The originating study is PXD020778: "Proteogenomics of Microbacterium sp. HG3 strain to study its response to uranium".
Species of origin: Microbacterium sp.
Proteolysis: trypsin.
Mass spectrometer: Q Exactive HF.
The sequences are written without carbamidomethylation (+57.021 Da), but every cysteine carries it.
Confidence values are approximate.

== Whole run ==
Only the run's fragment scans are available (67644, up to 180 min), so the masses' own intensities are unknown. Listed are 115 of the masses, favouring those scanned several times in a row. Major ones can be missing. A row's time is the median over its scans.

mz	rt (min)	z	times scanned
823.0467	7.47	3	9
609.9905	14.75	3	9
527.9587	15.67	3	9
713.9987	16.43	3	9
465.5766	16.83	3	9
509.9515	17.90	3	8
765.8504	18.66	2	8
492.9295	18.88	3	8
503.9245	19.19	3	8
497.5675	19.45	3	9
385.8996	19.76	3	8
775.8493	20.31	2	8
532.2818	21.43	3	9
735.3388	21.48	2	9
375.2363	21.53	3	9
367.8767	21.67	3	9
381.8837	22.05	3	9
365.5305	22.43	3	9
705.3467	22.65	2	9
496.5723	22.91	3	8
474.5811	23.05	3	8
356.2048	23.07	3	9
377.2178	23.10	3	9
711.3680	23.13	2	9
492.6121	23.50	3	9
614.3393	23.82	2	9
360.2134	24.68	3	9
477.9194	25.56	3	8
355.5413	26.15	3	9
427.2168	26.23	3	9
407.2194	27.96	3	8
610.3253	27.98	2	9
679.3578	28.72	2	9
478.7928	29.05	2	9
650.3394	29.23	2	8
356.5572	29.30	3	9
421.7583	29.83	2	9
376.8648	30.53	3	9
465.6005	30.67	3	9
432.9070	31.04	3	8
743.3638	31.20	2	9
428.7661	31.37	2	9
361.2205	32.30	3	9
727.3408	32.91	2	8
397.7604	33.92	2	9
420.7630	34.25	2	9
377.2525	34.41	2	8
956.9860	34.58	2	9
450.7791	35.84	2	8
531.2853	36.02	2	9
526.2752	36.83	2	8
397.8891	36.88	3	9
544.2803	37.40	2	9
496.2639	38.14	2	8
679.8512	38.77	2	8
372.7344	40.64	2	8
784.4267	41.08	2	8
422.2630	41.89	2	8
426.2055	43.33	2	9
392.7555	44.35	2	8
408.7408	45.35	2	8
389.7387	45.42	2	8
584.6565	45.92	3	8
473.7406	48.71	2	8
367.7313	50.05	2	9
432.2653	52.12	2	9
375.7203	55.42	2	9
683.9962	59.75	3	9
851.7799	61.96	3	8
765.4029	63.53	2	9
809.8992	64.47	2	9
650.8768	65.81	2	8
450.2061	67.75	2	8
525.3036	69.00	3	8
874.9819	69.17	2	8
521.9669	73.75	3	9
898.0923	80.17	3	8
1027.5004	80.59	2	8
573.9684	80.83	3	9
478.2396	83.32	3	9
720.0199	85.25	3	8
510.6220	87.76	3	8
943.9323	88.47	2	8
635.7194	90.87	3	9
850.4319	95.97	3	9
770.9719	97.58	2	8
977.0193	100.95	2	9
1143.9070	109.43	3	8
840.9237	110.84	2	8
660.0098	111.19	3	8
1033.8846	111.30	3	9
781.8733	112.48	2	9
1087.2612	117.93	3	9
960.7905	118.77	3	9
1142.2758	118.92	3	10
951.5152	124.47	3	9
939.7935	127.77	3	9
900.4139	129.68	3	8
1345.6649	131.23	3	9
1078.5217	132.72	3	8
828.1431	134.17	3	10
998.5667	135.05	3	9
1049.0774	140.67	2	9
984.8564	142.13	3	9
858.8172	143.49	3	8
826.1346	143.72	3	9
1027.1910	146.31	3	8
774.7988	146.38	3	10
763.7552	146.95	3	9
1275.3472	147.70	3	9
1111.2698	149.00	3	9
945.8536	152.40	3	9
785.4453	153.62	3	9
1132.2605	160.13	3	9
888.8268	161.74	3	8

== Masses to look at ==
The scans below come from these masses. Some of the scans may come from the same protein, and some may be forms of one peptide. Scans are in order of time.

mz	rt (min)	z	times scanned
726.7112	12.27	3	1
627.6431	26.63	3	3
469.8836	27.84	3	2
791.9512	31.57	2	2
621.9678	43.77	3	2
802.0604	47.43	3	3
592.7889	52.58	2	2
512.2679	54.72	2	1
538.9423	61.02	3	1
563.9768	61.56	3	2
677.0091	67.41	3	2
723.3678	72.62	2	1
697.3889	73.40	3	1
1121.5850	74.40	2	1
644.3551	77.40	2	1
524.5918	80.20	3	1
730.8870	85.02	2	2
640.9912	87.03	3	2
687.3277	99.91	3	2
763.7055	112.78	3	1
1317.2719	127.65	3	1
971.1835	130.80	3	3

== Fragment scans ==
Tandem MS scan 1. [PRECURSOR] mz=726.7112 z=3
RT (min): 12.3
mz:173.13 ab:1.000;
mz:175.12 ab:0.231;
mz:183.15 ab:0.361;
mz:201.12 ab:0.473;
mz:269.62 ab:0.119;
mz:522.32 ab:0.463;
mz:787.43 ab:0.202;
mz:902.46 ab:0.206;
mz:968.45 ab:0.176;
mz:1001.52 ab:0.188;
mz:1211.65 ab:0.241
Fragment annotation: 175.12 (y1 +R); 522.32 (y4 +PHL); 787.43 (y6 +HQ); 902.46 (y7 +D); 1001.52 (y8 +V); 1211.65 (y10 +PL); 201.12 (b2 +TV); 173.13 (a2)
Putative peptide: TVTAHSNAGQPLVDHQPHLR 90%

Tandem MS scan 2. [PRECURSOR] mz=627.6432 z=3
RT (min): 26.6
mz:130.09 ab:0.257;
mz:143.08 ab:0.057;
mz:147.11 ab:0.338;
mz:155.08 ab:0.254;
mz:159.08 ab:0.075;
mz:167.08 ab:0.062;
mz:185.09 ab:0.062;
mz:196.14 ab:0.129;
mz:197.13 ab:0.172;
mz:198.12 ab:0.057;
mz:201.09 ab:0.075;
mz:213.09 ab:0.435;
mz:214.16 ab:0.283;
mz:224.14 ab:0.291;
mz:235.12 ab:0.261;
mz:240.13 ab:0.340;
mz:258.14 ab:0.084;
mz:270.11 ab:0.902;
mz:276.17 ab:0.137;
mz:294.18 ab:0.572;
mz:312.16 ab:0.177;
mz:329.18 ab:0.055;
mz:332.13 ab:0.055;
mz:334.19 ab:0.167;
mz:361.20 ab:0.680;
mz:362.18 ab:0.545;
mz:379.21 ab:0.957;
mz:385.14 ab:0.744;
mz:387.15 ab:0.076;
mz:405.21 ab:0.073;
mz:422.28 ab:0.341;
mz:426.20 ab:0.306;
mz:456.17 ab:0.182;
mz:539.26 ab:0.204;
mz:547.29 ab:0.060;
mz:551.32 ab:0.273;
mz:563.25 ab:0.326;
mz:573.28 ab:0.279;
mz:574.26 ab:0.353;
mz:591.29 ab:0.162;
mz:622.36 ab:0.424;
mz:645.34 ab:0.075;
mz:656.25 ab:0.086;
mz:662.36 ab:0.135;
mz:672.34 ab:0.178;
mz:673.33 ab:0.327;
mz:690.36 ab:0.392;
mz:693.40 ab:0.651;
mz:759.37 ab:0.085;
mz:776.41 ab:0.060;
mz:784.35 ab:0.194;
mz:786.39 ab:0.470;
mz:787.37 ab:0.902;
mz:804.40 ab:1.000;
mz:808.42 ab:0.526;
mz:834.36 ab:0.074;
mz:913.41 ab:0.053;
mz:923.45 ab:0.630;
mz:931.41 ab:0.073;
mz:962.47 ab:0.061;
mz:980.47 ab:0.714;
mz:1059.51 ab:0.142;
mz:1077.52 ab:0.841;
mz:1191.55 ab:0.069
Fragment annotation: 147.11 (y1 +K); 294.18 (y2 +F); 422.28 (y3 +K); 551.32 (y4 +E); 622.36 (y5 +A); 693.40 (y6 +A); 808.42 (y7 +D); 923.45 (y8 +D); 980.47 (y9 +G); 1077.52 (y10 +P); 539.26 (y10^2); 1191.55 (y11 +N); 379.21 (b3 +QLH); 591.29 (b5 +PD); 690.36 (b6 +V); 804.40 (b7 +N); 130.09 (y1-17); 276.17 (y2-18); 962.47 (y9-18); 1059.51 (y10-18); 224.14 (b2-18); 361.20 (b3-18); 362.18 (b3-17); 573.28 (b5-18); 574.26 (b5-17); 672.34 (b6-18); 673.33 (b6-17); 786.39 (b7-18); 787.37 (b7-17); 214.16 (a2); 662.36 (a6); 776.41 (a7); 143.08 (AA internal); 155.08 (PG internal); 185.09 (PD-28 internal); 201.09 (AE internal); 213.09 (PD internal); 235.12 (HP internal); 240.13 (EK-18 internal); 258.14 (EK internal); 270.11 (PGD internal); 312.16 (PDV internal); 329.18 (AEK internal); 385.14 (PGDD internal); 387.15 (DAAE internal); 405.21 (EKF internal); 426.20 (PDVN internal); 456.17 (PGDDA internal)
Putative peptide: QLHPDVNPGDDAAEKFK 99%

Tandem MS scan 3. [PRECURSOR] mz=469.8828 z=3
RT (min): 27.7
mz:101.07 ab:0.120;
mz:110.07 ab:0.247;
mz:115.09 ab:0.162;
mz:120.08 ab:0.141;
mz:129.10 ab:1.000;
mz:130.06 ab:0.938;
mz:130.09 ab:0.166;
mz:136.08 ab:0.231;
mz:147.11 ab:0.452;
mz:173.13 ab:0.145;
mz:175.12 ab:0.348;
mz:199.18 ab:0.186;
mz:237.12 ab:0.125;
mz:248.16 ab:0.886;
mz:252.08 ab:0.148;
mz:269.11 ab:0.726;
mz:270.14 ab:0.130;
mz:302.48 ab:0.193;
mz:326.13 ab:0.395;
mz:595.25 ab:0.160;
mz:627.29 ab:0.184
Fragment annotation: 147.11 (y1 +K); 248.16 (y2 +T); 627.29 (y5 +TYD); 269.11 (b2 +MH); 326.13 (b3 +G); 129.10 (y1-18); 130.09 (y1-17); 595.25 (b5-18); 270.14 (TPA internal); 110.07 (imm(H)); 136.08 (imm(Y))
Putative peptide: MHGWTPATYDTK 90%

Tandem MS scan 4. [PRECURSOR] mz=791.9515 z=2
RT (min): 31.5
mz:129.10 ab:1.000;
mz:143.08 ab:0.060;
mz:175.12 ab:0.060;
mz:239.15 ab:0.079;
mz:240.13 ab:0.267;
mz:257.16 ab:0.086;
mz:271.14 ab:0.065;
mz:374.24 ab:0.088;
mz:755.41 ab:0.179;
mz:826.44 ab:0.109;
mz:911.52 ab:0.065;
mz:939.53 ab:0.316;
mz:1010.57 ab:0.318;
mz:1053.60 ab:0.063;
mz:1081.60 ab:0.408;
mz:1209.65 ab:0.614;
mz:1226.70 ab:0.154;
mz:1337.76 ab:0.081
Fragment annotation: 374.24 (y4); 755.41 (b7); 826.44 (b8 +A); 939.53 (b9 +I); 1010.57 (b10 +A); 1081.60 (b11 +A); 1209.65 (b12 +Q); 1337.76 (b13 +K); 143.08 (AA internal); 257.16 (QK internal); 271.14 (AAQ internal)
Putative peptide: LVRAEADAIAAQKVGA 90%

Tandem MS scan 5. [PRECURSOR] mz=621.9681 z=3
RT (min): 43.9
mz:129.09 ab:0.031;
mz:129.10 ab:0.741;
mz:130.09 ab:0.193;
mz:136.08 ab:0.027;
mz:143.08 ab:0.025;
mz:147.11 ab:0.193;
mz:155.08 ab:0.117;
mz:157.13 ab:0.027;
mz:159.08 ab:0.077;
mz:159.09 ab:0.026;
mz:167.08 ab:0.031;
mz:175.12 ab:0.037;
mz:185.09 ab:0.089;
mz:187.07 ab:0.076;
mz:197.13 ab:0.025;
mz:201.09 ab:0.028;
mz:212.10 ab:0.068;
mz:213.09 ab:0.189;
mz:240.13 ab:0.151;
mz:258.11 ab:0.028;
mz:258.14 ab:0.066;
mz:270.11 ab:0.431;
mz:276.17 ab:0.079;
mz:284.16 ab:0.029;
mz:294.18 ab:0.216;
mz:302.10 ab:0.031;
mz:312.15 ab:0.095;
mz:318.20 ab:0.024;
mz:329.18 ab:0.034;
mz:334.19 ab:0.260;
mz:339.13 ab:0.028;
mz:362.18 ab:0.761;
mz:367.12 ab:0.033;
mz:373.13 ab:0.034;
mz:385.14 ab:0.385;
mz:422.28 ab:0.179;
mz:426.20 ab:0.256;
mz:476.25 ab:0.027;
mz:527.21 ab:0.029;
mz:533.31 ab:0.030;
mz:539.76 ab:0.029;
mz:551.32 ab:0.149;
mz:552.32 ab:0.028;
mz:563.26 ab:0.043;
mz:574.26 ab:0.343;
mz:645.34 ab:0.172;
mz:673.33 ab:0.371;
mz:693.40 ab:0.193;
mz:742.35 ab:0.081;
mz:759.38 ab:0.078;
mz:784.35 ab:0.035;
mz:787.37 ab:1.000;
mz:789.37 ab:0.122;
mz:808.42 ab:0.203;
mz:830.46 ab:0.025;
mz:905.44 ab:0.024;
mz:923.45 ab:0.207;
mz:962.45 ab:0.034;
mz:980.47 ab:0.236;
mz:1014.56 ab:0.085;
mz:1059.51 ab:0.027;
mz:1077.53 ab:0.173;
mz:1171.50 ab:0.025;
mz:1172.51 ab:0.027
Against scan 2, this peptide measures about 17.03 Da lighter. The peaks in common include that scan's y2, y3, y4, y6, y7, y8, y9 and y10. Shifted by that mass: that scan's b3 to 362.18, b5 to 574.26, b6 to 673.33, b7 to 787.37.
Fragment annotation: 147.11 (y1 +K); 294.18 (y2 +F); 422.28 (y3 +K); 551.32 (y4 +E); 693.40 (y6 +AA); 808.42 (y7 +D); 923.45 (y8 +D); 980.47 (y9 +G); 1077.53 (y10 +P); 362.18 (b3 +[Gln->pyro-Glu]-QLH); 574.26 (b5 +PD); 673.33 (b6 +V); 787.37 (b7 +N); 1171.50 (b11); 129.10 (y1-18); 130.09 (y1-17); 276.17 (y2-18); 533.31 (y4-18); 905.44 (y8-18); 1059.51 (y10-18); 197.13 (a2); 334.19 (a3); 645.34 (a6); 759.38 (a7); 143.08 (AA internal); 155.08 (PG internal); 159.08 (DA-28 internal); 185.09 (PD-28 internal); 187.07 (DA internal); 201.09 (AE internal); 212.10 (NP internal); 213.09 (PD internal); 240.13 (EK-18 internal); 258.11 (DAA internal); 258.14 (EK internal); 270.11 (PGD internal); 302.10 (DDA internal); 312.15 (PDV internal); 329.18 (AEK internal); 373.13 (DDAA internal); 385.14 (PGDD internal); 426.20 (PDVN internal); 476.25 (AEKF internal); 527.21 (PGDDAA internal)
Putative peptide: [Gln->pyro-Glu]-QLHPDVNPGDDAAEKFK 99%

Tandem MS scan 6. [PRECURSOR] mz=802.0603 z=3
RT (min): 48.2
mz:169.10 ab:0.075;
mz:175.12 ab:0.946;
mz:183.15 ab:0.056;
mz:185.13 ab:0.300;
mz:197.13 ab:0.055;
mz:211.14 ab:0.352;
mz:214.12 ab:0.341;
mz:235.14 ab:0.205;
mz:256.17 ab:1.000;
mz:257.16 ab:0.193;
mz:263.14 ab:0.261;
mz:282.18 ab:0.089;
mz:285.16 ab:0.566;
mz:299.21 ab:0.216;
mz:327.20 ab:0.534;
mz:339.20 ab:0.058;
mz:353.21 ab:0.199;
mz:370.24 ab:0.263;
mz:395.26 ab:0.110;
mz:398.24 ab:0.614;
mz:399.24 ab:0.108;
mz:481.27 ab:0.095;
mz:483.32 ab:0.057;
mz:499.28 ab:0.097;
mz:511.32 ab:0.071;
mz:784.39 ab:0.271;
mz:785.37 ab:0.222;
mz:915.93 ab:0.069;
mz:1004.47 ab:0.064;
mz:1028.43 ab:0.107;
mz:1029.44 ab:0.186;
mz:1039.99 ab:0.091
Fragment annotation: 175.12 (y1 +R); 256.17 (b3 +AAI); 327.20 (b4 +A); 398.24 (b5 +A); 511.32 (b6 +L); 299.21 (a4); 370.24 (a5); 185.13 (AI internal)
Putative peptide: AAIAALTGPQNEAEQM[Oxidation]RQAFDR 60%; alternatively something else 40%

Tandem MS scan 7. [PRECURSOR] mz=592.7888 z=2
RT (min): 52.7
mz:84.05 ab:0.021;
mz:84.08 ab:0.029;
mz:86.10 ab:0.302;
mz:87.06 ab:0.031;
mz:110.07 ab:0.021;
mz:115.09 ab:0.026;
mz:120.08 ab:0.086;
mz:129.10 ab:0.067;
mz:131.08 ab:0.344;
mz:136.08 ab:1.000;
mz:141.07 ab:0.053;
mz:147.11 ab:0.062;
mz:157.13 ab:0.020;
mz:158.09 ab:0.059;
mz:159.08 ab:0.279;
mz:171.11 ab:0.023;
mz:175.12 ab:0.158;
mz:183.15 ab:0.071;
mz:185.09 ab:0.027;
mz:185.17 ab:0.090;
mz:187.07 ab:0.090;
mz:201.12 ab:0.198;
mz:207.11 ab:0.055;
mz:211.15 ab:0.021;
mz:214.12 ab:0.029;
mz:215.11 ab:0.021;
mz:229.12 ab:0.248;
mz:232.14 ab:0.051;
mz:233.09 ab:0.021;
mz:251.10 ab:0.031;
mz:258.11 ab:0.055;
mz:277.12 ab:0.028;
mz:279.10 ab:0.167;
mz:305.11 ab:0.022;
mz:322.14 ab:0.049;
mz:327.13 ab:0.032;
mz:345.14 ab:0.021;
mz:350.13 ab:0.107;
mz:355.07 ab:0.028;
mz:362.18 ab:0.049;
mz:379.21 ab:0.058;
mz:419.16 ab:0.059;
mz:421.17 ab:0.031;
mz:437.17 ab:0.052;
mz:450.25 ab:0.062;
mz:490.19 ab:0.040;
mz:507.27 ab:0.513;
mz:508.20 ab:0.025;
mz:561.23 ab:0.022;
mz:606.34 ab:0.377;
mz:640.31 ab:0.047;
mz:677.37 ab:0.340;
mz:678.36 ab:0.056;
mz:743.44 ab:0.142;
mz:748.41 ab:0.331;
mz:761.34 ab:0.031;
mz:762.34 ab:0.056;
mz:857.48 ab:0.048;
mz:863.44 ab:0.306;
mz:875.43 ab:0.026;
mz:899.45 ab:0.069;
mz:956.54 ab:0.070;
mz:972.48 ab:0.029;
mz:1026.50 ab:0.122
Fragment annotation: 175.12 (y1 +R); 232.14 (y2 +G); 379.21 (y3 +F); 450.25 (y4 +A); 507.27 (y5 +G); 606.34 (y6 +V); 677.37 (y7 +A); 748.41 (y8 +A); 863.44 (y9 +D); 1026.50 (y10 +Y); 159.08 (b2 +SA); 322.14 (b3 +Y); 437.17 (b4 +D); 508.20 (b5 +A); 158.09 (y1-17); 215.11 (y2-17); 362.18 (y3-17); 141.07 (b2-18); 419.16 (b4-18); 561.23 (b6-18); 131.08 (a2); 171.11 (AV internal); 187.07 (DA internal); 251.10 (YD-28 internal); 258.11 (DAA internal); 279.10 (YD internal); 350.13 (AYD internal); 421.17 (AYDA internal); 120.08 (imm(F)); 136.08 (imm(Y))
Putative peptide: SAYDAAVGAFGR 99%

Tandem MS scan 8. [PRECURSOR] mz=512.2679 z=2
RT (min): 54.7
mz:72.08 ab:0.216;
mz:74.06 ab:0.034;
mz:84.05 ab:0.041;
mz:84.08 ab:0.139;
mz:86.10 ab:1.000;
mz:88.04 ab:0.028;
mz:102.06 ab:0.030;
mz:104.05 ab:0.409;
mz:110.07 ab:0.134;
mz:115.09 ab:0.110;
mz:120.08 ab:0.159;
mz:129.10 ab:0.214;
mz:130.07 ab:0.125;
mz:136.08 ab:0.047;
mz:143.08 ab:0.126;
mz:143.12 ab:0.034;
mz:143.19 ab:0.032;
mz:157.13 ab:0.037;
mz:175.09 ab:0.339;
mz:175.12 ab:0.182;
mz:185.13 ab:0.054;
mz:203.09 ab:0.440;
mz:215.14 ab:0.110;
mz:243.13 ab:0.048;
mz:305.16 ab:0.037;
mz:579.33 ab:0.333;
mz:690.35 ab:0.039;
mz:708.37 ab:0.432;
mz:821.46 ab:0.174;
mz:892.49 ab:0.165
Fragment annotation: 175.12 (y1 +R); 579.33 (y5); 708.37 (y6 +E); 821.46 (y7 +I); 892.49 (y8 +A); 203.09 (b2 +MA); 305.16 (y2-17); 690.35 (y6-18); 175.09 (a2); 157.13 (AI-28 internal); 185.13 (AI internal); 215.14 (IE-28 internal); 243.13 (IE internal); 72.08 (imm(V)); 84.05 (imm(E-18)); 86.10 (imm(L/I)); 102.06 (imm(E)); 104.05 (imm(M)); 120.08 (imm(F))
Putative peptide: MAIESAVFR 99%

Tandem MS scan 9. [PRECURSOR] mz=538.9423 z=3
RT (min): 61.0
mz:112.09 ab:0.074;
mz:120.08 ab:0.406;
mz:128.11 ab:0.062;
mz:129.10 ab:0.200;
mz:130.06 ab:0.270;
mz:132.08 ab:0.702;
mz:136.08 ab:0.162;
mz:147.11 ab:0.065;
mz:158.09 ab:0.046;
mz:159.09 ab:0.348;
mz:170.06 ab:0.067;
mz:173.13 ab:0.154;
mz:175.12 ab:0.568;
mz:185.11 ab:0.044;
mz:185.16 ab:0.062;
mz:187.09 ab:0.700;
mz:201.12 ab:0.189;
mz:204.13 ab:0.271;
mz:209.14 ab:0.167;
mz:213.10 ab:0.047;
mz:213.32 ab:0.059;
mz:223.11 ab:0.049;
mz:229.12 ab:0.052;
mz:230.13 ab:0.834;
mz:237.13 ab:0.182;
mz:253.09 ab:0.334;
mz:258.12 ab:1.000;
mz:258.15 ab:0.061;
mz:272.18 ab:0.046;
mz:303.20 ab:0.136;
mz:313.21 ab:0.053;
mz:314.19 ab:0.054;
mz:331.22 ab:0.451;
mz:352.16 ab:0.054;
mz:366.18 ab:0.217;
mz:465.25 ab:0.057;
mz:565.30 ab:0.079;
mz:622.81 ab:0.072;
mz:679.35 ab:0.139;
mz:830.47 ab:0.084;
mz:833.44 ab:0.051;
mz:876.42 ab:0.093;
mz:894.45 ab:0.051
Fragment annotation: 175.12 (y1 +R); 331.22 (y2 +R); 565.30 (y10^2); 622.81 (y11^2 +D); 679.35 (y12^2 +L); 258.12 (b2 +AW); 894.45 (b8); 158.09 (y1-17); 313.21 (y2-18); 314.19 (y2-17); 230.13 (a2); 173.13 (VT-28 internal); 201.12 (VT internal); 209.14 (HV-28 internal); 229.12 (LD internal); 237.13 (HV internal); 253.09 (DH internal); 366.18 (LDH internal); 112.09 (imm(R-17)); 120.08 (imm(F)); 159.09 (imm(W))
Putative peptide: AWLDHVTAAFGDRR 90%

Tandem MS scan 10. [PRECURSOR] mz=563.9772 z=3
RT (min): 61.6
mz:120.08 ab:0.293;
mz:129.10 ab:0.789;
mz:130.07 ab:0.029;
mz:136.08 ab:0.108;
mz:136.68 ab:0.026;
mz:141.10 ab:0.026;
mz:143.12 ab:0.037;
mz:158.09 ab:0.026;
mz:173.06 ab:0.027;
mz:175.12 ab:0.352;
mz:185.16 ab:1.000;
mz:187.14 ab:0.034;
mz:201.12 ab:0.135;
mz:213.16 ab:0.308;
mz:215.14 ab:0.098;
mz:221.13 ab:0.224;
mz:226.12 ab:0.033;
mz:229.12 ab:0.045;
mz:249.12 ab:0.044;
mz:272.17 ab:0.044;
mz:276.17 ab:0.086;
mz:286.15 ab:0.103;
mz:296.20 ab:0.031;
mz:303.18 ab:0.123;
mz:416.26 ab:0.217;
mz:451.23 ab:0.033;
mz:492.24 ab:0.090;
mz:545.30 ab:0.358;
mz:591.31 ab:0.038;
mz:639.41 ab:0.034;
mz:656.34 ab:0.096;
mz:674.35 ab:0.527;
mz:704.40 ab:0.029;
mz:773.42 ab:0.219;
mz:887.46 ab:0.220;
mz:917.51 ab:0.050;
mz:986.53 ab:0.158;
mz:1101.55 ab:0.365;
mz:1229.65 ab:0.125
Fragment annotation: 175.12 (y1 +R); 303.18 (y2 +Q); 416.26 (y3 +L); 545.30 (y4 +E); 674.35 (y5 +E); 773.42 (y6 +V); 887.46 (y7 +N); 986.53 (y8 +V); 1101.55 (y9 +D); 1229.65 (y10 +K); 213.16 (b2 +VL); 704.40 (b6); 917.51 (b8 +VN); 158.09 (y1-17); 286.15 (y2-17); 656.34 (y5-18); 296.20 (b3-18); 185.16 (a2); 187.14 (LT-28 internal); 201.12 (VE-28 internal); 215.14 (LT internal); 221.13 (TF-28 internal); 229.12 (VE internal); 249.12 (TF internal); 276.17 (FK internal); 492.24 (TFKD internal); 120.08 (imm(F))
Putative peptide: VLTFKDVNVEELQR 99%

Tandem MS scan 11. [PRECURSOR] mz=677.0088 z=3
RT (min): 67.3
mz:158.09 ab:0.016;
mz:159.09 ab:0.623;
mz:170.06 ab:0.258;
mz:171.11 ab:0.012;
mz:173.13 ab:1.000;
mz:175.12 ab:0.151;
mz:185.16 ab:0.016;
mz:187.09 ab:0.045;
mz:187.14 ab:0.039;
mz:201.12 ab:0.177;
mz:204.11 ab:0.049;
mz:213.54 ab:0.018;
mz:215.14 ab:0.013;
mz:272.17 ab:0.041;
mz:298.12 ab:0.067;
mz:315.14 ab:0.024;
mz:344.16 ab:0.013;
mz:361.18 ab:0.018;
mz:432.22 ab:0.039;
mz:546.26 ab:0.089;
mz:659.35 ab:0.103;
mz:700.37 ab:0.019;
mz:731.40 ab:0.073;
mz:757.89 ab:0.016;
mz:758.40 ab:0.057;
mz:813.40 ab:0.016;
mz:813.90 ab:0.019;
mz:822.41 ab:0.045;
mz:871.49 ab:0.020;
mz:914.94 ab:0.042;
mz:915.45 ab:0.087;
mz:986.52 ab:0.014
Fragment annotation: 175.12 (y1 +R); 361.18 (y3 +GE); 432.22 (y4 +A); 546.26 (y5 +N); 659.35 (y6 +L); 986.52 (y9 +DLV); 700.37 (y13^2); 757.89 (y14^2 +D); 914.94 (y16^2 +WQ); 201.12 (b2 +TV); 158.09 (y1-17); 344.16 (y3-17); 813.40 (y15-17^2); 173.13 (a2); 315.14 (WQ internal); 159.09 (imm(W)); 813.90 (y15-17^2 isotope); 915.45 (y16^2 isotope)
Putative peptide: TVWQDDAARDLVLNAGER 99%

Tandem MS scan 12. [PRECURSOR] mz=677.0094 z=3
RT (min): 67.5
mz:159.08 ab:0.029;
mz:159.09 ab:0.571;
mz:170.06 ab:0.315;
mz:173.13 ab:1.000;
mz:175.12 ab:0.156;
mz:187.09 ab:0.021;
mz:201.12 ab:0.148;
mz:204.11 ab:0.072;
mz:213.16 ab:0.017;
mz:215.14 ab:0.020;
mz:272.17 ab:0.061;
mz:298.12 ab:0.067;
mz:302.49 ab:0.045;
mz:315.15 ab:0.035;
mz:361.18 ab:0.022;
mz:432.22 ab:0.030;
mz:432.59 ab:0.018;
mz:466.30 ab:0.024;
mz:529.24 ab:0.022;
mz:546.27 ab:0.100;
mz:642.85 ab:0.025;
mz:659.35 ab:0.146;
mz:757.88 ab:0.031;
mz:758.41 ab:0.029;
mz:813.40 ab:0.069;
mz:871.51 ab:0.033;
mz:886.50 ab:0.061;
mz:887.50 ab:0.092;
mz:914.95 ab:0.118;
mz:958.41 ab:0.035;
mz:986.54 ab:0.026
The same precursor as scan 11 and at about the same time. The peaks in common include that scan's y1, y3, y4, y5, y6, y9, y14^2 and y16^2.
Fragment annotation: 175.12 (y1 +R); 361.18 (y3 +GE); 432.22 (y4 +A); 546.27 (y5 +N); 659.35 (y6 +L); 758.41 (y7 +V); 871.51 (y8 +L); 986.54 (y9 +D); 642.85 (y12^2 +AAR); 757.88 (y14^2 +DD); 914.95 (y16^2 +WQ); 201.12 (b2 +TV); 529.24 (y5-17); 813.40 (y15-17^2); 173.13 (a2); 213.16 (LV internal); 315.15 (WQ internal); 159.09 (imm(W))
Putative peptide: TVWQDDAARDLVLNAGER 99%

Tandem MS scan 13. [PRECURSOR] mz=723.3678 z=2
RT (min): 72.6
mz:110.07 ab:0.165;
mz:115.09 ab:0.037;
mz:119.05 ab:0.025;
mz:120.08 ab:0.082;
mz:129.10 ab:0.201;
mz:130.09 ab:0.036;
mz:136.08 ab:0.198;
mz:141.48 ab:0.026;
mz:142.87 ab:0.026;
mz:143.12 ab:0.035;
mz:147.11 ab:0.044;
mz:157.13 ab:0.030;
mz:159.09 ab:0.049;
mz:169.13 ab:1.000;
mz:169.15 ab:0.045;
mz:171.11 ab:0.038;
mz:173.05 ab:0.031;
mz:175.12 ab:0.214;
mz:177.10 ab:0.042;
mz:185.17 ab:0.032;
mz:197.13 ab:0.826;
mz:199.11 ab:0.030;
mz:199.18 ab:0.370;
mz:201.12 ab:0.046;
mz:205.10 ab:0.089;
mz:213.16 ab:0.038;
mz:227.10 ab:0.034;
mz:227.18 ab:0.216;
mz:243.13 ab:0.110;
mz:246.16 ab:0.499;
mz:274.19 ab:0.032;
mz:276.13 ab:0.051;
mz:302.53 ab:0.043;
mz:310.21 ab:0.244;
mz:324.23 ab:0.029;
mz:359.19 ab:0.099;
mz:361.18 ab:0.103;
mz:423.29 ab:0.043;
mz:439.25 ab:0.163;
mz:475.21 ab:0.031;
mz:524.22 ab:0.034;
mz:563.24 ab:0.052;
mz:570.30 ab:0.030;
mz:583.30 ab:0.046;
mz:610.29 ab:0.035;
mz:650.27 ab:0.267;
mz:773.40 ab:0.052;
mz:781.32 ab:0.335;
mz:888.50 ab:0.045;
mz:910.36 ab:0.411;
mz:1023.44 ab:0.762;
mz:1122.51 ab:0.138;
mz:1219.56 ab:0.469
Fragment annotation: 175.12 (y1 +R); 246.16 (y2 +A); 361.18 (y3 +D); 563.24 (y5 +SD); 650.27 (y6 +S); 781.32 (y7 +M); 910.36 (y8 +E); 1023.44 (y9 +L); 1122.51 (y10 +V); 1219.56 (y11 +P); 610.29 (y11^2); 227.18 (b2 +IL); 324.23 (b3 +P); 423.29 (b4 +V); 199.18 (a2); 169.13 (PV-28 internal); 185.17 (VL-28 internal); 197.13 (PV internal); 213.16 (VL internal); 243.13 (LE internal); 310.21 (LPV internal); 439.25 (PVLE internal); 570.30 (PVLEM internal)
Putative peptide: ILPVLEMSSDDAR 99%

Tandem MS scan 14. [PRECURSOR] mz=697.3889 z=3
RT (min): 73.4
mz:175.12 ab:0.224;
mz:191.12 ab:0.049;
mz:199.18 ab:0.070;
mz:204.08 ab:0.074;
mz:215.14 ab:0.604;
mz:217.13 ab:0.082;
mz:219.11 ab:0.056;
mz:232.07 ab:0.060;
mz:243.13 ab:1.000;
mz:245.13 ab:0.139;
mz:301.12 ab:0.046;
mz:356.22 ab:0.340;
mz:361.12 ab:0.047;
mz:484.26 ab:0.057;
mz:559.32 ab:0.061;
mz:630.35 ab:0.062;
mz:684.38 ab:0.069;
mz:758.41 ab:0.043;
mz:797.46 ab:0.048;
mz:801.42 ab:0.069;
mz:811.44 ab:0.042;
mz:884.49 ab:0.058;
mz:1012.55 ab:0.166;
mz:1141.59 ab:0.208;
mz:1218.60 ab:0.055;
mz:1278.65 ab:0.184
Fragment annotation: 175.12 (y1 +R); 484.26 (y4 +TAH); 684.38 (y6 +SI); 797.46 (y7 +I); 884.49 (y8 +S); 1012.55 (y9 +Q); 1141.59 (y10 +E); 1278.65 (y11 +H); 811.44 (y14^2 +PFV); 243.13 (b2 +IE); 356.22 (b3 +L); 215.14 (a2); 217.13 (PF-28 internal); 245.13 (PF internal)
Putative peptide: IELLPFVHEQSISITAHR 90%

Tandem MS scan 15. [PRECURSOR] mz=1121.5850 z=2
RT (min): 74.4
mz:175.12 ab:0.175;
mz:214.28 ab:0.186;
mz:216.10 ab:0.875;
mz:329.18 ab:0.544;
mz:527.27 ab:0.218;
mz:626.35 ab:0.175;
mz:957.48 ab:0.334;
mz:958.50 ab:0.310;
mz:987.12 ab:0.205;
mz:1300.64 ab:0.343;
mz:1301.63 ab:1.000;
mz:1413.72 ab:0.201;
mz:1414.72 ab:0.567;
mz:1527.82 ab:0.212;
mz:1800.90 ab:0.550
Fragment annotation: 175.12 (y1 +R); 527.27 (y5); 626.35 (y6 +V); 957.48 (y9 +PYA); 1301.63 (y13); 1414.72 (y14 +L); 1527.82 (y15 +I); 1800.90 (y18 +GSE); 216.10 (b2 +TN); 329.18 (b3 +L)
Putative peptide: TNLLGSEILGTAN[Deamidated]PYAVGGTHR 75%; alternatively TNLLGSEILGTANPYAVGGTHR picked at isotope +1 15%
The 1 Da shift has two readings: isotope or deamidation.

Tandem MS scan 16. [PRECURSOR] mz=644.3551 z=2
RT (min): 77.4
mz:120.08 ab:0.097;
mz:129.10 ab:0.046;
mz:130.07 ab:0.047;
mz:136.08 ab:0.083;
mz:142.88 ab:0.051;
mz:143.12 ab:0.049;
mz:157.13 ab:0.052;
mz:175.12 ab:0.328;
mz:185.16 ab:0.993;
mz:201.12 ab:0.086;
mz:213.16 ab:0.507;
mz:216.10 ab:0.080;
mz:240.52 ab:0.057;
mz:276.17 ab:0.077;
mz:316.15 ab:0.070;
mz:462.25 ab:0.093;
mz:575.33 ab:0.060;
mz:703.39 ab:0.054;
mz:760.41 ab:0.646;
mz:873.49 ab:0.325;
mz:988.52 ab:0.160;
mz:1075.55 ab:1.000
Fragment annotation: 175.12 (y1 +R); 276.17 (y2 +T); 462.25 (y3 +W); 575.33 (y4 +I); 703.39 (y5 +Q); 760.41 (y6 +G); 873.49 (y7 +L); 988.52 (y8 +D); 1075.55 (y9 +S); 213.16 (b2 +VL); 185.16 (a2); 201.12 (LS internal); 316.15 (LSD internal)
Putative peptide: VLSDLGQIWTR 99%

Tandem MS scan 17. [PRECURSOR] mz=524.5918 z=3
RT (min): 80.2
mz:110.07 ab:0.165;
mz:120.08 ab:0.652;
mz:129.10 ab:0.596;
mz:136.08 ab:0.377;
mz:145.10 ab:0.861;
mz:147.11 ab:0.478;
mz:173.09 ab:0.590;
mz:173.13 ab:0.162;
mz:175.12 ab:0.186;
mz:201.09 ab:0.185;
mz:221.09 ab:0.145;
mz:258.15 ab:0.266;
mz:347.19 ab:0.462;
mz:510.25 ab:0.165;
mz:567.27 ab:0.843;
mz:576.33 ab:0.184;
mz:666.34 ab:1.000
Fragment annotation: 147.11 (y1 +K); 347.19 (y3 +AE); 510.25 (y4 +Y); 567.27 (y5 +G); 666.34 (y6 +V); 173.09 (b2 +TA); 129.10 (y1-18); 258.15 (y2-18); 145.10 (a2); 201.09 (AE internal); 221.09 (GY internal); 136.08 (imm(Y))
Putative peptide: TASSMIDTVVGYAEK 80%; alternatively TAASM[Oxidation]IDTVVGYAEK 10%
The evidence is split between these peptides.

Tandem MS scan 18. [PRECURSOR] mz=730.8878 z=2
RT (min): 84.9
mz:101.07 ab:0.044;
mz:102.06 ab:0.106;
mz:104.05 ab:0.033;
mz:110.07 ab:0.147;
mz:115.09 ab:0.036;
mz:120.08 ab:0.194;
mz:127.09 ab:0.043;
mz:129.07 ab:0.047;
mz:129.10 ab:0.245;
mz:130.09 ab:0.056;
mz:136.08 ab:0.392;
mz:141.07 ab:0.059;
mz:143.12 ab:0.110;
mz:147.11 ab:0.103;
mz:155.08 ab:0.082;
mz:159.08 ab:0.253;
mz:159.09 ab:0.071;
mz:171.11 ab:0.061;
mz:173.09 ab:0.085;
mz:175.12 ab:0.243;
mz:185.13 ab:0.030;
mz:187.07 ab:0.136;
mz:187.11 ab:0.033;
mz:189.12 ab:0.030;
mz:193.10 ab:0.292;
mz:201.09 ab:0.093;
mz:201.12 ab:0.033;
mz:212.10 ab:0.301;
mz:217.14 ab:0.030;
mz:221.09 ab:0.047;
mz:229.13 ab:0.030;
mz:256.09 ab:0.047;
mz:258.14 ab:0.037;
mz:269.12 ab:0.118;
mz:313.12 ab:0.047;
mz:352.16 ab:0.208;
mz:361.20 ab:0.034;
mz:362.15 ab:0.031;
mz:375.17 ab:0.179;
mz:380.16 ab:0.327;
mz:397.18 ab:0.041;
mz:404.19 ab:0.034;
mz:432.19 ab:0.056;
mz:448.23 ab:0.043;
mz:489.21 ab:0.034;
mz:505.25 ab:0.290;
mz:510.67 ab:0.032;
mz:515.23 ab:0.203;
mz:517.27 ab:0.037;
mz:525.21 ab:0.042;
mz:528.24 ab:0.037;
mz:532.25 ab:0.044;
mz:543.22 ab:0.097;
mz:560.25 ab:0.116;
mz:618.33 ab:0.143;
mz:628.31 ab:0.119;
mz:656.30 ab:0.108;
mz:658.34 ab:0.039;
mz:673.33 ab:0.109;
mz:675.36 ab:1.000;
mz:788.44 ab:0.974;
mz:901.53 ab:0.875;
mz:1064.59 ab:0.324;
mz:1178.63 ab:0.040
Fragment annotation: 175.12 (y1 +R); 361.20 (y2 +W); 448.23 (y3 +S); 505.25 (y4 +G); 618.33 (y5 +L); 675.36 (y6 +G); 788.44 (y7 +I); 901.53 (y8 +L); 1064.59 (y9 +Y); 1178.63 (y10 +N); 129.07 (b2 +AG); 397.18 (b5 +GPN); 560.25 (b6 +Y); 673.33 (b7 +L); 658.34 (y12-17^2); 380.16 (b5-17); 543.22 (b6-17); 656.30 (b7-17); 101.07 (a2); 532.25 (a6); 127.09 (GP-28 internal); 143.12 (IG-28 internal); 155.08 (GP internal); 171.11 (IG internal); 212.10 (PN internal); 258.14 (LGS internal); 269.12 (GPN internal); 375.17 (PNY internal); 432.19 (GPNY internal); 136.08 (imm(Y)); 159.09 (imm(W))
Putative peptide: AGGPNYLIGLGSWR 99%

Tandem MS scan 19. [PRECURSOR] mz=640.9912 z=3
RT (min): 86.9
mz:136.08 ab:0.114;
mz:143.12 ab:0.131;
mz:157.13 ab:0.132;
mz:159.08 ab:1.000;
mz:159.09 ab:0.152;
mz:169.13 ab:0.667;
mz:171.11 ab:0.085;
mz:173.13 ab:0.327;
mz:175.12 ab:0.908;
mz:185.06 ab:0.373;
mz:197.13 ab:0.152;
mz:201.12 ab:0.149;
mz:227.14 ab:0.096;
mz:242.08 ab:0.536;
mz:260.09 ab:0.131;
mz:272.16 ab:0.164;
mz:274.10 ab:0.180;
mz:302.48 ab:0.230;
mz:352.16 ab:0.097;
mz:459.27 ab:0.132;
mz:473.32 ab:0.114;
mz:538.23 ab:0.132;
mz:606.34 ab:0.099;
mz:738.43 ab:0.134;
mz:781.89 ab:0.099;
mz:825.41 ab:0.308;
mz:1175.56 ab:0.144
Fragment annotation: 175.12 (y1 +R); 459.27 (y4 +GQV); 781.89 (y13^2); 825.41 (y14^2 +S); 159.08 (b2 +SA); 272.16 (b3 +L); 1175.56 (y9-17); 173.13 (LS-28 internal); 201.12 (LS internal); 274.10 (SDA internal); 159.09 (imm(W))
Putative peptide: SALSDALAWDREFGQVR 90%

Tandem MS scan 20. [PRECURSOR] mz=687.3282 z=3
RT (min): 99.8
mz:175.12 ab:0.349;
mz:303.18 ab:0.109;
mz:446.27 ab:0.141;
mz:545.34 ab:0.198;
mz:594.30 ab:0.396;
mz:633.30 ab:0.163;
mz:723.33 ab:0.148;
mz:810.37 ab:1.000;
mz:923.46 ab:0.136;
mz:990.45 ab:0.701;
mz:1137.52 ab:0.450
Fragment annotation: 175.12 (y1 +R); 303.18 (y3 +AG); 594.30 (y5 +YQ); 810.37 (y7 +SE); 923.46 (y8 +I); 633.30 (b5); 990.45 (b8 +IED); 1137.52 (b9 +F)
Putative peptide: FRDDVIEDFISEYQAGR 99%

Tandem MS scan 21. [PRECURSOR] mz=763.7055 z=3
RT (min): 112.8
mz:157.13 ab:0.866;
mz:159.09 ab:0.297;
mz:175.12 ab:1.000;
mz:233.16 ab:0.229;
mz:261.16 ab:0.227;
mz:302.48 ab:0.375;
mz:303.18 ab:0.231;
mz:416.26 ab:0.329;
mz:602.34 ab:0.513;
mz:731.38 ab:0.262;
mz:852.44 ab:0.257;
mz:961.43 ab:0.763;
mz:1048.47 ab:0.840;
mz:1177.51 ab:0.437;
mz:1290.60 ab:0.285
Fragment annotation: 175.12 (y1 +R); 303.18 (y2 +Q); 416.26 (y3 +L); 602.34 (y4 +W); 731.38 (y5 +E); 961.43 (y7 +DD); 1048.47 (y8 +S); 1177.51 (y9 +E); 1290.60 (y10 +L); 852.44 (b9); 157.13 (a2); 233.16 (FL-28 internal); 261.16 (FL internal); 159.09 (imm(W))
Putative peptide: ALGDLDAPVFLESDDEWLQR 99%

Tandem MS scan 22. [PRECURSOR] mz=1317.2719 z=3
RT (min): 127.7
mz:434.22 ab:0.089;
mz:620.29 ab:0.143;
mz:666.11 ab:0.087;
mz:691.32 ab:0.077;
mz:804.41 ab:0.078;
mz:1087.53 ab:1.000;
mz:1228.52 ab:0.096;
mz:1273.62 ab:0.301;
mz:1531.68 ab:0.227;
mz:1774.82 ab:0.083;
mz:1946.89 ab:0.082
Fragment annotation: 1273.62 (y13); 1087.53 (b10)
Putative peptide: SDLDAPVFLESDDEWLQRM[Oxidation]LGQDDASDGVALPASDR 55%; alternatively something else 45%

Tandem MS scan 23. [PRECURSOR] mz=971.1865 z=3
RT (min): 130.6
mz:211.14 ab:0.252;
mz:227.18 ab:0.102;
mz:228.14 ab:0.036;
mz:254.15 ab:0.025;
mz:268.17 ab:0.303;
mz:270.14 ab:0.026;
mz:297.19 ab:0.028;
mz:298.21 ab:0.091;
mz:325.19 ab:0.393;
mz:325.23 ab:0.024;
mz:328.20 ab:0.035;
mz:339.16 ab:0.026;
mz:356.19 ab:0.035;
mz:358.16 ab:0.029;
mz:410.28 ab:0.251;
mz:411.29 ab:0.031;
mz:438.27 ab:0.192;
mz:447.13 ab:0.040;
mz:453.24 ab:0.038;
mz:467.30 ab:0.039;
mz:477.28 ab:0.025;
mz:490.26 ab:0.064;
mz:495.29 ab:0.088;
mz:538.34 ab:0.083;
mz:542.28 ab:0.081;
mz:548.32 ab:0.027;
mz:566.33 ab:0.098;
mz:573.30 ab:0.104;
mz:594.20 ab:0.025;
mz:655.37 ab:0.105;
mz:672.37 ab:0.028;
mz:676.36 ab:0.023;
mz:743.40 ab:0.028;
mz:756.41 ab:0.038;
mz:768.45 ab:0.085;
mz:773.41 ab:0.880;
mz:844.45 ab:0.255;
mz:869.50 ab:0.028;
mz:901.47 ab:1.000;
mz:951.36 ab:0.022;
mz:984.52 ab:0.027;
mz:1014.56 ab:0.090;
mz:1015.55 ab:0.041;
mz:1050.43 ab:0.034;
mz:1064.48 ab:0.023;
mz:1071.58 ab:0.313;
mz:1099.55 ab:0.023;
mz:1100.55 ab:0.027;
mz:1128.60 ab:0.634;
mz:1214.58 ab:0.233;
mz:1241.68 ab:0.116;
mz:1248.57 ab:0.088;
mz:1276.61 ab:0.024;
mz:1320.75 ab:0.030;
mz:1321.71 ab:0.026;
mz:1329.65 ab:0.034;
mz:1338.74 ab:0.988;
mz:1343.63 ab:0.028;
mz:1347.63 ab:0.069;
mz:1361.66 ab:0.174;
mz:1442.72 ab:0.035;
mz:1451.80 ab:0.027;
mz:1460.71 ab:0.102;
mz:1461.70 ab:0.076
Fragment annotation: 490.26 (y4); 676.36 (y6 +SV); 773.41 (y7 +P); 844.45 (y8 +A); 901.47 (y9 +G); 1014.56 (y10 +I); 1071.58 (y11 +G); 1128.60 (y12 +G); 1241.68 (y13 +I); 1338.74 (y14 +P); 227.18 (b2 +LL); 298.21 (b3 +A); 655.37 (b6 +LDE); 768.45 (b7 +L); 869.50 (b8 +T); 984.52 (b9 +D); 1099.55 (b10 +D); 1214.58 (b11 +D); 1361.66 (b12 +F); 1460.71 (b13 +V); 1321.71 (y14-17); 1343.63 (b12-18); 211.14 (IP internal); 228.14 (IGG internal); 268.17 (PIG internal); 325.19 (PIGG internal); 358.16 (LDE internal); 438.27 (PIGGI internal); 447.13 (TDDD internal); 495.29 (PIGGIG internal); 1100.55 (b10 isotope)
Putative peptide: LLALDELTDDDFVIPIGGIGAPSVSVER 99%

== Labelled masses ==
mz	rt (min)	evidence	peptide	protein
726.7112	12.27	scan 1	TVTAHSNAGQPLVDHQPHLR	argC
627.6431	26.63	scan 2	QLHPDVNPGDDAAEKFK	-
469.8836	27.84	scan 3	MHGWTPATYDTK	L-glutamate gamma-semialdehyde dehydrogenase (A0AAD3ZYZ9)
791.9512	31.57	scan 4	LVRAEADAIAAQKVGA	-
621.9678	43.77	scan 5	[Gln->pyro-Glu]-QLHPDVNPGDDAAEKFK	-
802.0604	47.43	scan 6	AAIAALTGPQNEAEQM[Oxidation]RQAFDR (uncertain)	-
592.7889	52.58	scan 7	SAYDAAVGAFGR	-
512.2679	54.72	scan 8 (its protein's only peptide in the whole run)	MAIESAVFR	Metallopeptidase family protein (A0AAJ5SHD8) (rests on one peptide)
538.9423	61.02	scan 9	AWLDHVTAAFGDRR	-
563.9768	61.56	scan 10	VLTFKDVNVEELQR	DUF2469 domain-containing protein (A0ACD4B1N6)
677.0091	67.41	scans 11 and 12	TVWQDDAARDLVLNAGER	-
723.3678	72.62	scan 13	ILPVLEMSSDDAR	-
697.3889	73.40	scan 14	IELLPFVHEQSISITAHR	L-glutamate gamma-semialdehyde dehydrogenase (A0AAD3ZYZ9)
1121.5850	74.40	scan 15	TNLLGSEILGTAN[Deamidated]PYAVGGTHR (uncertain)	argC
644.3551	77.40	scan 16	VLSDLGQIWTR	-
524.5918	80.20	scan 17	TASSMIDTVVGYAEK (uncertain)	MotA/TolQ/ExbB proton channel family protein (A0ACD4B979), if the peptide is right
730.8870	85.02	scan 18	AGGPNYLIGLGSWR	L-glutamate gamma-semialdehyde dehydrogenase (A0AAD3ZYZ9)
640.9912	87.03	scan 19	SALSDALAWDREFGQVR	L-glutamate gamma-semialdehyde dehydrogenase (A0AAD3ZYZ9)
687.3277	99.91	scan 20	FRDDVIEDFISEYQAGR	-
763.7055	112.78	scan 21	ALGDLDAPVFLESDDEWLQR	a variant or close relative of L-glutamate gamma-semialdehyde dehydrogenase (A0AAD3ZYZ9)
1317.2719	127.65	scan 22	SDLDAPVFLESDDEWLQRM[Oxidation]LGQDDASDGVALPASDR (uncertain)	L-glutamate gamma-semialdehyde dehydrogenase (A0AAD3ZYZ9), if the peptide is right
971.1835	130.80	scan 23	LLALDELTDDDFVIPIGGIGAPSVSVER	-

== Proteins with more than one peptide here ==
- Scans 1 and 15: 2 peptides of N-acetyl-gamma-glutamyl-phosphate reductase (argC, A0ACD4BA41, Microbacterium maritypicum). These scans cover residues 32-51 and 190-211 of its 350 residues.
- Scans 3, 14, 18, 19 and 21: 5 peptides of L-glutamate gamma-semialdehyde dehydrogenase (F6W70_01720, A0AAD3ZYZ9, Microbacterium maritypicum) or of its close relatives. Scan 22 may belong here too.